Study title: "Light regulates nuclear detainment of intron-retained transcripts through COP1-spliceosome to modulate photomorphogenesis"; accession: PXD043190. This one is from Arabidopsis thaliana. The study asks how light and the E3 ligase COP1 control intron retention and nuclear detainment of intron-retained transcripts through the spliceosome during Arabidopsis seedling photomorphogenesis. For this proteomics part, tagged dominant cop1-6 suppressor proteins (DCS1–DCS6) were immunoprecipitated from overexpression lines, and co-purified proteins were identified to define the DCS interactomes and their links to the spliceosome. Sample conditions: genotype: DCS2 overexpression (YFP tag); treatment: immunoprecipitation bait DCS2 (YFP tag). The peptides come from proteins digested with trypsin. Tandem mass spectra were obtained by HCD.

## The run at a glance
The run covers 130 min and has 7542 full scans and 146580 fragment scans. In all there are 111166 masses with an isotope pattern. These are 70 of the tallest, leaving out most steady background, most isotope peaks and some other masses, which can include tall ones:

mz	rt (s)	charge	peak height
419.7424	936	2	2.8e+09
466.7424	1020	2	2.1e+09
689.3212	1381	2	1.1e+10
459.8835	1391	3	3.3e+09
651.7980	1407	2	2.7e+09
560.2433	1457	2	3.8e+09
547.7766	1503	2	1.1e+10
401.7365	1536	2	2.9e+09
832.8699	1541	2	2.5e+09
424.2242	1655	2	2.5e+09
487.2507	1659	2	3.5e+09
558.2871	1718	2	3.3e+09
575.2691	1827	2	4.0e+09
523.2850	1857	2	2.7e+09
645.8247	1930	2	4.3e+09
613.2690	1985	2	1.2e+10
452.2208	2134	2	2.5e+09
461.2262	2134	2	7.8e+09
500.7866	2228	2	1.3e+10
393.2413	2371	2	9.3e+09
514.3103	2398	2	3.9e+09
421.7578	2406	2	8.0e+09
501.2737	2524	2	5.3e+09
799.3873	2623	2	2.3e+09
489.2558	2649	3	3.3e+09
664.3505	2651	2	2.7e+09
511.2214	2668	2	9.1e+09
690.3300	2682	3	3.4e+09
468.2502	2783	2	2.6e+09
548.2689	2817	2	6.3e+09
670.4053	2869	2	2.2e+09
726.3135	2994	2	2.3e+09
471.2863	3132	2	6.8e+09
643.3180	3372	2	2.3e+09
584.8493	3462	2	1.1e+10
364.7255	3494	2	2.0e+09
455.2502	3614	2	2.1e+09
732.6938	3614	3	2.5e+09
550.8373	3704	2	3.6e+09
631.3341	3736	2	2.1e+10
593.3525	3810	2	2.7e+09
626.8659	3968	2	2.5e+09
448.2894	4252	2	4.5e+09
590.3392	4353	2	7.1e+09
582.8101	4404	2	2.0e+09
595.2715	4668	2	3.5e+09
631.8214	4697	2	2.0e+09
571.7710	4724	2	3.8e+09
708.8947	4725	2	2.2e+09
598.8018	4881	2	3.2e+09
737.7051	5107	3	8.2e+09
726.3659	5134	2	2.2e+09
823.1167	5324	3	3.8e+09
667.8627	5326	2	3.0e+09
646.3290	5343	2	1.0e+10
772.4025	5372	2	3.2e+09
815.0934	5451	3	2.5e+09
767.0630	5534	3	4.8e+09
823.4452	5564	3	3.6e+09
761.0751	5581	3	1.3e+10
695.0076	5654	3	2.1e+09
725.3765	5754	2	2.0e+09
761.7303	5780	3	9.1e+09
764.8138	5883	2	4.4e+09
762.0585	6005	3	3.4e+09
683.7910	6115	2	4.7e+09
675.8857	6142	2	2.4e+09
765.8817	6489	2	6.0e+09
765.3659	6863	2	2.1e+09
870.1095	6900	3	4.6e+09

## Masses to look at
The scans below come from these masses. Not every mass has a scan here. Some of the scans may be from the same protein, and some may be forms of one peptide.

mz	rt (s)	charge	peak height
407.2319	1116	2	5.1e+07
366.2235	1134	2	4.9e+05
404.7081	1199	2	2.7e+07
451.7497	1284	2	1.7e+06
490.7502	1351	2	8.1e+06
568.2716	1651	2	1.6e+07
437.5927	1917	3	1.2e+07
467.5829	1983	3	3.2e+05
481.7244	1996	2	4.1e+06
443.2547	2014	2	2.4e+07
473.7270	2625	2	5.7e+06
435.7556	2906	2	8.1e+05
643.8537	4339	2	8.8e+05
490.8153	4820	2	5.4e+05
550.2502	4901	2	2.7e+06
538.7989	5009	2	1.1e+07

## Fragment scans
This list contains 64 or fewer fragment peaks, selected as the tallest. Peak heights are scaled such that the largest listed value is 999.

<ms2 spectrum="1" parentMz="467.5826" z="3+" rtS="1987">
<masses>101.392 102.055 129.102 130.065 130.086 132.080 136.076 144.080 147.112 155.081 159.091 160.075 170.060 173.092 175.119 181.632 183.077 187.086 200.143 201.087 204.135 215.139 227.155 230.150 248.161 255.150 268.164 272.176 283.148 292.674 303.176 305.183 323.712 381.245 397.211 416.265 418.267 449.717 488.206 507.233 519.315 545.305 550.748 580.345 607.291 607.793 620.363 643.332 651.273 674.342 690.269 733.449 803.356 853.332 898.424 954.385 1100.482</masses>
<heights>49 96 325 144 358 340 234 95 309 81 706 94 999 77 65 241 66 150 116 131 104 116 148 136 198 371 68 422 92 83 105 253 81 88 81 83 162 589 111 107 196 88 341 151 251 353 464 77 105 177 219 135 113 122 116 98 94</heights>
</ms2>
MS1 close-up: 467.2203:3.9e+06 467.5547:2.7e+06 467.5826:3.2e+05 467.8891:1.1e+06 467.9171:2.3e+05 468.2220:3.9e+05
Ion assignments: none
Best hit: no reliable match
Part of the spectrum fits: EAITTITGK (2+, m/z 467.26): 147.112: y1, 201.087: b2, 204.135: y2, 305.183: y3, 418.267: y4, 519.315: y5, 620.363: y6, 733.449: y7

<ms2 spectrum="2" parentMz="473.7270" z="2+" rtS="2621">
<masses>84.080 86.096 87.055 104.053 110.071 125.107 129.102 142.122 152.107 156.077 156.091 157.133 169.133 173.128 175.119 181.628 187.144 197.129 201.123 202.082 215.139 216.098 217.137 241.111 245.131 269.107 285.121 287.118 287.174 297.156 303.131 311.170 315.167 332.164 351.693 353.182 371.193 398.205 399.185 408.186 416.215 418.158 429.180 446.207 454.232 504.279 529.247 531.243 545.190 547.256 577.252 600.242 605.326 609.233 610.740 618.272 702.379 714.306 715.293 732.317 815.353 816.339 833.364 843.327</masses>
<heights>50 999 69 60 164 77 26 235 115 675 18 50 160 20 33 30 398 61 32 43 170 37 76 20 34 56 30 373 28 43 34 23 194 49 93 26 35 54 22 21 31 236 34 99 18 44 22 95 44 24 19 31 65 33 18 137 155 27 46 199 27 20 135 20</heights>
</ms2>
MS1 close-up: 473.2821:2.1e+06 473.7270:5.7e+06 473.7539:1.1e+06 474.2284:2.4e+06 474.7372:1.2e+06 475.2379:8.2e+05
Ion assignments: 156.077: y1 +H, 287.118: y2 +M, 418.158: y3 +M, 531.243: y4 +L, 618.272: y5 +S, 732.317: y6 +N, 833.364: y7 +T, 215.139: b2 +LT, 416.215: b4 +NS, 269.107: y2-H2O, 714.306: y6-H2O, 715.293: y6-NH3, 815.353: y7-H2O, 816.339: y7-NH3, 197.129: b2-H2O, 311.170: b3-H2O, 398.205: b4-H2O, 399.185: b4-NH3, 187.144: a2, 173.128: int(SL-CO), 201.123: int(SL), 202.082: int(NS), 216.098: int(TN), 217.137: int(LM-CO), 245.131: int(LM), 285.121: int(TNS-H2O), 297.156: int(NSL-H2O), 303.131: int(TNS), 315.167: int(NSL), 332.164: int(SLM), 446.207: int(NSLM), 86.096: immonium L/I, 87.055: immonium N, 104.053: immonium M, 110.071: immonium H
Best hit: LTNSLMMH
Confidence: almost certain
Source protein: Small ribosomal subunit protein uS7y (RPS5B, P51427) (or a close relative)

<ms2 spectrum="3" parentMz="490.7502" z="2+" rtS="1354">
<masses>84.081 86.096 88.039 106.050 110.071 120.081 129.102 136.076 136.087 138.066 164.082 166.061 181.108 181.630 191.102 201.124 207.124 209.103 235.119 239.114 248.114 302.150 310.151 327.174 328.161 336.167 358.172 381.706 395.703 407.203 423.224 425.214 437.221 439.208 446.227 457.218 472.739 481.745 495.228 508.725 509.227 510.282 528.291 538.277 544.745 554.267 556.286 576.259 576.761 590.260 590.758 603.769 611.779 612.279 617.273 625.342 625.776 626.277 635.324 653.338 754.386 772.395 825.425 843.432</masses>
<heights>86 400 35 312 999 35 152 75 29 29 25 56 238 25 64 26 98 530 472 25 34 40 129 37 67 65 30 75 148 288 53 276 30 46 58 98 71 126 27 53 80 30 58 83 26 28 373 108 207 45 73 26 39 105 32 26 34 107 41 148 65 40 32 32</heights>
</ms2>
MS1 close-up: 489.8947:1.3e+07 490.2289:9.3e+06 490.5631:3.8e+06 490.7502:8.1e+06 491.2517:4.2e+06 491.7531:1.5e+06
Ion assignments: 191.102: y2 +TA, 328.161: y3 +H, 425.214: y4 +P, 772.395: y7 +TFV, 843.432: y8 +A, 209.103: b2 +HA, 310.151: b3 +T, 457.218: b4 +F, 556.286: b5 +V, 653.338: b6 +P, 327.174: b6 2+, 395.703: b7 2+ +H, 446.227: b8 2+ +T, 407.203: y4-H2O, 754.386: y7-H2O, 825.425: y8-H2O, 439.208: b4-H2O, 538.277: b5-H2O, 635.324: b6-H2O, 437.221: b8-H2O 2+, 181.108: a2, 528.291: a5, 625.342: a6, 481.745: p-H2O 2+, 207.124: int(PH-CO), 235.119: int(PH), 239.114: int(HT), 336.167: int(PHT), 110.071: immonium H, 120.081: immonium F
Best hit: HATFVPHTA
Confidence: almost certain
Source protein: Small ribosomal subunit protein uS7y (RPS5B, P51427) (or a close relative)

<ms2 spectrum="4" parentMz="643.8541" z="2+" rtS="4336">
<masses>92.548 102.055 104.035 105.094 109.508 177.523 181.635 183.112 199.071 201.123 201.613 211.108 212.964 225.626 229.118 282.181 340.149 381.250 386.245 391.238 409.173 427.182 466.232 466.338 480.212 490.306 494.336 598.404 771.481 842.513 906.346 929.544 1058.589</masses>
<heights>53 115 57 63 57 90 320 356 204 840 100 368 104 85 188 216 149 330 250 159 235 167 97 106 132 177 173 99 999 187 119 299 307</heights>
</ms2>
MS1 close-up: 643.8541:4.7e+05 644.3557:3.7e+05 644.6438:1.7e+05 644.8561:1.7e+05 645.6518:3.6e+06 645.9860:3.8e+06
Ion assignments: 391.238: y3 +IMK, 490.306: y4 +V, 771.481: y7 +PAI, 386.245: y7 2+, 842.513: y8 +A, 929.544: y9 +S, 1058.589: y10 +E, 229.118: b2 +EV, 211.108: b2-H2O, 340.149: b3-H2O, 427.182: b4-H2O, 102.055: a1, 201.123: a2, 282.181: int(PAI), 381.250: int(PAIV), 494.336: int(PAIVI)
Best hit: EVESAPAIVIMK
Confidence: almost certain
Source protein: DNAJ heat shock N-terminal domain-containing protein (At1g18700, A0A1P8AM23)

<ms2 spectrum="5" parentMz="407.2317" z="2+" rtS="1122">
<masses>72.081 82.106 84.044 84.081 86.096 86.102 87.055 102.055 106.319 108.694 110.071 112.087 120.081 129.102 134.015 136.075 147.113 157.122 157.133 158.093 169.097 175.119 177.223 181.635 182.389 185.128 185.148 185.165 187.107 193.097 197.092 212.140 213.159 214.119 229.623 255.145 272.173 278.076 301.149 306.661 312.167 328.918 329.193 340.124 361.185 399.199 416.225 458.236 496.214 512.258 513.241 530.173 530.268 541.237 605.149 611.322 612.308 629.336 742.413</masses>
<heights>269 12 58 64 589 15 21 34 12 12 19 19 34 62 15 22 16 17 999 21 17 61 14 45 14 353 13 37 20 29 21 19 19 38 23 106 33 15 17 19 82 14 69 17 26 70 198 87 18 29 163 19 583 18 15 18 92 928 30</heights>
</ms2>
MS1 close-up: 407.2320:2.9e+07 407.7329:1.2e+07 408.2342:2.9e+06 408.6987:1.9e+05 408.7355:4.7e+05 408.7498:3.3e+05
Ion assignments: 175.119: y1 +R, 272.173: y2 +P, 329.193: y3 +G, 416.225: y4 +S, 530.268: y5 +N, 629.336: y6 +V, 742.413: y7 +I, 185.128: b2 +AI, 158.093: y1-NH3, 255.145: y2-NH3, 312.167: y3-NH3, 399.199: y4-NH3, 512.258: y5-H2O, 513.241: y5-NH3, 611.322: y6-H2O, 612.308: y6-NH3, 306.661: y6-NH3 2+, 157.133: a2, 185.165: int(IV-CO), 213.159: int(IV), 214.119: int(VN), 301.149: int(VNS), 72.081: immonium V, 86.096: immonium L/I, 87.055: immonium N, 112.087: immonium R-NH3
Best hit: AIVNSGPR
Confidence: almost certain
Source protein: Small ribosomal subunit protein uS7y (RPS5B, P51427) (or a close relative)

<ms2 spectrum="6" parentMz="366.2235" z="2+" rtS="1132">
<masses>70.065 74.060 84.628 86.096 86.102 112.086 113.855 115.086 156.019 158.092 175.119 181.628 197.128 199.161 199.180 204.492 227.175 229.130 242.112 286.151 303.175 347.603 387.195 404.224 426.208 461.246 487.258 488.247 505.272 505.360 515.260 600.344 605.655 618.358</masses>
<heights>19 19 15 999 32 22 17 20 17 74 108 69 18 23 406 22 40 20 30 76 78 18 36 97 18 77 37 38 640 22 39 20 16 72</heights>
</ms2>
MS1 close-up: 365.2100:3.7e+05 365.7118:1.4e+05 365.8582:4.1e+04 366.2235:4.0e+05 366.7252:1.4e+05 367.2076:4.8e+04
Ion assignments: 175.119: y1 +R, 303.175: y3 +GA, 404.224: y4 +T, 505.272: y5 +T, 618.358: y6 +L, 227.175: b2 +LL, 158.092: y1-NH3, 229.130: y2-NH3, 286.151: y3-NH3, 387.195: y4-NH3, 487.258: y5-H2O, 488.247: y5-NH3, 600.344: y6-H2O, 199.180: a2, 74.060: immonium T, 86.096: immonium L/I, 112.086: immonium R-NH3
Best hit: LLTTGAR
Confidence: about even
Runners-up: LITTGAR - about even
I/L variants: identical fragment masses.
Source protein: Small ribosomal subunit protein uS7y (RPS5B, P51427) (or a close relative)

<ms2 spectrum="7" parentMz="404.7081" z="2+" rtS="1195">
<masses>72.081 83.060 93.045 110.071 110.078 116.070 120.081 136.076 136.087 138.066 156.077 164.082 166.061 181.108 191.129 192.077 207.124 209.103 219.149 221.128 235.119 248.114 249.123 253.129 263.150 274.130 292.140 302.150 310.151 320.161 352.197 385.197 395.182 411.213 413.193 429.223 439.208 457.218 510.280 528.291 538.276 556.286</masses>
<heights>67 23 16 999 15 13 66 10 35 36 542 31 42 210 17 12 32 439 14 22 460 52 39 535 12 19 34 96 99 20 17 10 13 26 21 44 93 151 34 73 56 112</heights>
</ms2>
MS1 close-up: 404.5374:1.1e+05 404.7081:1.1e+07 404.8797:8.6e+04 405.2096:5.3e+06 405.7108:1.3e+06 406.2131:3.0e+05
Compared with scan 3, the neutral mass is about 172.08 Da lighter. Recurring here: that scan's b2, b3, b4 and b5. Moved by the same mass: scan 3's y3 to 156.077 (y1 here), y4 to 253.129 (y2 here).
Ion assignments: 156.077: y1 +H, 253.129: y2 +P, 352.197: y3 +V, 209.103: b2 +HA, 310.151: b3 +T, 457.218: b4 +F, 556.286: b5 +V, 138.066: y1-H2O, 235.119: y2-H2O, 292.140: b3-H2O, 439.208: b4-H2O, 538.276: b5-H2O, 181.108: a2, 429.223: a4, 528.291: a5, 221.128: int(TF-CO), 249.123: int(TF), 302.150: int(ATF-H2O), 320.161: int(ATF), 72.081: immonium V, 110.071: immonium H, 120.081: immonium F
Best hit: HATFVPH
Confidence: highly likely
Source protein: Small ribosomal subunit protein uS7y (RPS5B, P51427) (or a close relative)

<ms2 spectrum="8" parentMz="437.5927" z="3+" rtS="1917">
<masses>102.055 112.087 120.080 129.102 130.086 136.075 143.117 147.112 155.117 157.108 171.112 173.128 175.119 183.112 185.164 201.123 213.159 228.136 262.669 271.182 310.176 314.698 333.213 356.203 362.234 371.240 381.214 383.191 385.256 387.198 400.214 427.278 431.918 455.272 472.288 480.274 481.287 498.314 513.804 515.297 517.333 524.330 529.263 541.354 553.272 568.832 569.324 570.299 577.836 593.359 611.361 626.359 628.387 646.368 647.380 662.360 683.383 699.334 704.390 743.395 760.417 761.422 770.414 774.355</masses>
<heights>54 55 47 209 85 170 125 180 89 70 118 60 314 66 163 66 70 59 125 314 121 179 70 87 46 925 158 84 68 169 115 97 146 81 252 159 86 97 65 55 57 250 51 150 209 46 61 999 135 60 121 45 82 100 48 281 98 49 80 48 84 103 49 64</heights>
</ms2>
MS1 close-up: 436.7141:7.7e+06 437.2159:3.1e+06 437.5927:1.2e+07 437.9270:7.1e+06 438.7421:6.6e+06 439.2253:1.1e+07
Ion assignments: 175.119: y1 +R, 541.354: y4 +PLR, 271.182: y4 2+, 628.387: y5 +S, 314.698: y5 2+, 371.240: y6 2+ +I, 513.804: y9 2+ +AVD, 577.836: y10 2+ +Q, 356.203: b3 +RQA, 455.272: b4 +V, 570.299: b5 +D, 683.383: b6 +I, 770.414: b7 +S, 568.832: b10 2+ +PLR, 157.108: y1-H2O, 427.278: y3-NH3, 524.330: y4-NH3, 262.669: y4-NH3 2+, 611.361: y5-NH3, 362.234: y6-H2O 2+, 569.324: y10-NH3 2+, 553.272: b5-NH3, 431.918: p-NH3 3+, 143.117: int(AV-CO), 171.112: int(AV), 173.128: int(IS-CO), 183.112: int(IS-H2O), 201.123: int(IS), 112.087: immonium R-NH3
Best hit: RQAVDISPLRR
Confidence: almost certain
Source protein: Small ribosomal subunit protein uS7y (RPS5B, P51427) (or a close relative)

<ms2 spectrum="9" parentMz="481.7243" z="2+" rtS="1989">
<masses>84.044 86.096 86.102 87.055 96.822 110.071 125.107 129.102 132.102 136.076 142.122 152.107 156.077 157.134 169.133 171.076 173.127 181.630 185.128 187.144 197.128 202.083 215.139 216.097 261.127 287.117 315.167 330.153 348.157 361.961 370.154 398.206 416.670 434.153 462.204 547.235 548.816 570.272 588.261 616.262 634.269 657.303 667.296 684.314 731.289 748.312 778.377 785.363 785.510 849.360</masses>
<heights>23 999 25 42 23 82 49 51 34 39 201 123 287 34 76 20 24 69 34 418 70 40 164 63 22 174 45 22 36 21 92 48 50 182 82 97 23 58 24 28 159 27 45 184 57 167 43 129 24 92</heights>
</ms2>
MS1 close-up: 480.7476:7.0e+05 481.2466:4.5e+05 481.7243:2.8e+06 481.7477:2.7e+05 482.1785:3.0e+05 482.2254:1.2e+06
Relative to scan 2, this peptide measures about 15.99 Da heavier. Recurring here: scan 2's b2, y1 and y2. Moved by the same mass: scan 2's y3 to 434.153, y4 to 547.235, y5 to 634.269, y6 to 748.312, y7 to 849.360.
Ion assignments: 156.077: y1 +H, 287.117: y2 +M, 434.153: y3 +M(ox), 547.235: y4 +L, 634.269: y5 +S, 748.312: y6 +N, 849.360: y7 +T, 215.139: b2 +LT, 370.154: y3-CH4SO, 570.272: y5-CH4SO, 616.262: y5-H2O, 684.314: y6-CH4SO, 731.289: y6-NH3, 785.363: y7-CH4SO, 416.670: y7-NH3 2+, 197.128: b2-H2O, 398.206: b4-H2O, 187.144: a2, 202.083: int(NS), 216.097: int(TN), 261.127: int(LM(ox)), 315.167: int(NSL), 348.157: int(SLM(ox)), 462.204: int(NSLM(ox)), 86.096: immonium L/I, 87.055: immonium N, 110.071: immonium H
Best hit: LTNSLM(ox)MH
Confidence: highly likely
Source protein: Small ribosomal subunit protein uS7y (RPS5B, P51427) (or a close relative)

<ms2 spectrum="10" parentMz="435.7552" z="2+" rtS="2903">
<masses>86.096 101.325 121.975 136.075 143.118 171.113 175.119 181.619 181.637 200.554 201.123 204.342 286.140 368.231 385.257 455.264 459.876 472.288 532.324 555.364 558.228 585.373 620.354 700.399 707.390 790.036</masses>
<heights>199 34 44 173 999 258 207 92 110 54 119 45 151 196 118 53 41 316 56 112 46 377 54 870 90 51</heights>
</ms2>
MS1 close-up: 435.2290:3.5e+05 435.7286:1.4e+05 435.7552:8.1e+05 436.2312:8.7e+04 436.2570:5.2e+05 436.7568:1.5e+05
Ion assignments: 175.119: y1 +R, 385.257: y3 +PL, 472.288: y4 +S, 585.373: y5 +I, 700.399: y6 +D, 171.113: b2 +AV, 286.140: b3 +D, 368.231: y3-NH3, 455.264: y4-NH3, 143.118: a2, 201.123: int(IS), 86.096: immonium L/I
Best hit: AVDISPLR
Confidence: almost certain
Source protein: Small ribosomal subunit protein uS7y (RPS5B, P51427) (or a close relative)

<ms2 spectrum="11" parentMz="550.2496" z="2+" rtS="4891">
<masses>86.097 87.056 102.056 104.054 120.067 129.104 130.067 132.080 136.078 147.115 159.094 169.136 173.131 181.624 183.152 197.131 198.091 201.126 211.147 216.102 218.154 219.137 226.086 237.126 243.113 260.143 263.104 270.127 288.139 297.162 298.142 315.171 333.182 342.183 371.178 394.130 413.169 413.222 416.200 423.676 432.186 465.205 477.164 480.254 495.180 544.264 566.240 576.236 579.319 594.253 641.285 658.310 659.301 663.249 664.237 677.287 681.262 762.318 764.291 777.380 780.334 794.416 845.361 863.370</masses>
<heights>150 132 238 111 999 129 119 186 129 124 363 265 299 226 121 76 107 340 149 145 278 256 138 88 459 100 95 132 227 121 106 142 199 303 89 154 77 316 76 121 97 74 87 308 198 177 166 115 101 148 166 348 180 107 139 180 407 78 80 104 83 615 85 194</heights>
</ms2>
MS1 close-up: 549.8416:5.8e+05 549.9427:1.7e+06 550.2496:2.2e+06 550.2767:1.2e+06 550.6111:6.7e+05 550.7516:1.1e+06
Ion assignments: 120.067: y1 +T, 219.137: y2 +V, 288.139: b2 +WT, 681.262: b5 +YDD, 780.334: b6 +V, 102.056: y1-H2O, 201.126: y2-H2O, 270.127: b2-H2O, 663.249: b5-H2O, 762.318: b6-H2O, 863.370: b7-H2O, 260.143: a2, 394.130: int(YDD), 495.180: int(TYDD), 136.078: immonium Y, 159.094: immonium W
Best hit: WTYDDVTVT
Confidence: almost certain
Source protein: Small ribosomal subunit protein uS7y (RPS5B, P51427)

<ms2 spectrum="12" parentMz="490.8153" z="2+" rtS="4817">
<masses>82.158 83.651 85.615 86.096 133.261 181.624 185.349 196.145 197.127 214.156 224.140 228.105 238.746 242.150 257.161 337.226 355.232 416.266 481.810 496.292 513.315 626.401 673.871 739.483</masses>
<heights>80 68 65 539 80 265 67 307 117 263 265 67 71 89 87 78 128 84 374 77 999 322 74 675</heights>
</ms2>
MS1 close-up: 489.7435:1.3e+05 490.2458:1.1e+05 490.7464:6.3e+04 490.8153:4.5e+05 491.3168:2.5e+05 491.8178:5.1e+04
Ion assignments: 416.266: y3 +QLR, 513.315: y4 +P, 257.161: y4 2+, 626.401: y5 +L, 739.483: y6 +L, 242.150: b2 +QL, 355.232: b3 +L, 496.292: y4-NH3, 224.140: b2-H2O, 337.226: b3-H2O, 214.156: a2, 481.810: p-H2O 2+, 86.096: immonium L/I
Best hit: QLLLPQLR
Confidence: almost certain
Source protein: DNAJ heat shock N-terminal domain-containing protein (At1g18700, A0A1P8AM23)

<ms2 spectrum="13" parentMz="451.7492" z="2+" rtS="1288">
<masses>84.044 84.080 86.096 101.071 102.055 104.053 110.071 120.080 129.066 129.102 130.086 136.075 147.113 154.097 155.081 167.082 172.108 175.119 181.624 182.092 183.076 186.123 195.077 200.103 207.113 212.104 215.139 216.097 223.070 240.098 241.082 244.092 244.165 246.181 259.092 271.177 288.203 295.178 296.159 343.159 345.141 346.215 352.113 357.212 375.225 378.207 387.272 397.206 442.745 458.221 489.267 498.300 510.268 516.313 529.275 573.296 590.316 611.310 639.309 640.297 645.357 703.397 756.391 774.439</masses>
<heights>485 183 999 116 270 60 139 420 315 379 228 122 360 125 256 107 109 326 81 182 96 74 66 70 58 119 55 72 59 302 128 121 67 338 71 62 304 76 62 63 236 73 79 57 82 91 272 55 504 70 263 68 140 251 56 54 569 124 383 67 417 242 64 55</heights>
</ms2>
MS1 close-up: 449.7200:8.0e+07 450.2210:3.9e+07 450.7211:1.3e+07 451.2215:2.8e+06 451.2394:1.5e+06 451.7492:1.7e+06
Ion assignments: 147.113: y1 +K, 246.181: y2 +V, 375.225: y3 +E, 489.267: y4 +N, 590.316: y5 +T, 703.397: y6 +L, 774.439: y7 +A, 200.103: b2 +QA, 756.391: b7, 129.102: y1-H2O, 130.086: y1-NH3, 357.212: y3-H2O, 573.296: y5-NH3, 182.092: b2-H2O, 183.076: b2-NH3, 295.178: b3-H2O, 296.159: b3-NH3, 397.206: b4-NH3, 510.268: b5-H2O, 639.309: b6-H2O, 640.297: b6-NH3, 101.071: a1, 172.108: a2, 442.745: p-H2O 2+, 215.139: int(LT), 216.097: int(TN), 244.092: int(NE), 345.141: int(TNE), 84.044: immonium E-H2O, 84.080: immonium K-NH3, 86.096: immonium L/I, 102.055: immonium E
Best hit: QALTNEVK
Confidence: almost certain
Source protein: Small ribosomal subunit protein uS7y (RPS5B, P51427)

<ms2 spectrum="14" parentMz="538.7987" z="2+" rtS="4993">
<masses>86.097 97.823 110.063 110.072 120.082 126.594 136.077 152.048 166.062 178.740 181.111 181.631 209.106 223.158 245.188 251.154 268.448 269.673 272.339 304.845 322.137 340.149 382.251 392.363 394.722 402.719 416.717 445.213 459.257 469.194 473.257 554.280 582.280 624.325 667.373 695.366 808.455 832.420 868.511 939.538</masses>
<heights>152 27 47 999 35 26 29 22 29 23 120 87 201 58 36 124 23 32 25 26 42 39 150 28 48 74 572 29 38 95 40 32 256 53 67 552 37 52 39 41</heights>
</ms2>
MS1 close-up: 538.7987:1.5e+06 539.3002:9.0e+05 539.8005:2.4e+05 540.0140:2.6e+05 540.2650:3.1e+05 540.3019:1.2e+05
Ion assignments: 245.188: y2 +LL, 382.251: y3 +H, 868.511: y7, 939.538: y8 +A, 209.106: b2 +HA, 340.149: b3 +M, 469.194: b4 +E, 582.280: b5 +I, 695.366: b6 +I, 832.420: b7 +H, 416.717: b7 2+, 473.257: b8 2+ +L, 322.137: b3-H2O, 181.111: a2, 554.280: a5, 667.373: a6, 223.158: int(IH-CO), 251.154: int(IH), 86.097: immonium L/I, 110.072: immonium H
Best hit: HAMEIIHLL
Confidence: almost certain
Source protein: Small ribosomal subunit protein uS7y (RPS5B, P51427) (or a close relative)

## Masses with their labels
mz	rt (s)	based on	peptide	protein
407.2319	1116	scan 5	AIVNSGPR	RPS5B (or a close relative)
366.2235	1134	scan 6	LLTTGAR (I or L uncertain)	RPS5B (or a close relative)
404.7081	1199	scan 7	HATFVPH	RPS5B (or a close relative)
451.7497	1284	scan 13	QALTNEVK	RPS5B
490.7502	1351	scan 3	HATFVPHTA	RPS5B (or a close relative)
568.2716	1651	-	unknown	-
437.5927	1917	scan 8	RQAVDISPLRR	RPS5B (or a close relative)
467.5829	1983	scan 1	unknown	-
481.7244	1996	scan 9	LTNSLM(ox)MH	RPS5B (or a close relative)
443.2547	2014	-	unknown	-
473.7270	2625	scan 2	LTNSLMMH	RPS5B (or a close relative)
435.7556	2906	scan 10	AVDISPLR	RPS5B (or a close relative)
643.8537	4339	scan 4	EVESAPAIVIMK	DNAJ heat shock N-terminal domain-containing protein (A0A1P8AM23)
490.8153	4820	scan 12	QLLLPQLR	DNAJ heat shock N-terminal domain-containing protein (A0A1P8AM23)
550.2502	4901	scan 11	WTYDDVTVT	RPS5B
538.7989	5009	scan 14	HAMEIIHLL	RPS5B (or a close relative)

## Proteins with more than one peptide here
- Scans 2, 3, 5, 6, 7, 8, 9, 10, 11, 13 and 14: 10 peptides of Small ribosomal subunit protein uS7y (RPS5B, P51427). These scans cover residues 13-20, 25-33, 48-56, 75-82, 98-106, 118-125, 139-149 and 156-162 of its 207 residues. 8 of the peptides could also come from a close relative.
- Scans 4 and 12: 2 peptides of DNAJ heat shock N-terminal domain-containing protein (At1g18700, A0A1P8AM23). These scans cover residues 372-383 and 410-417 of its 738 residues.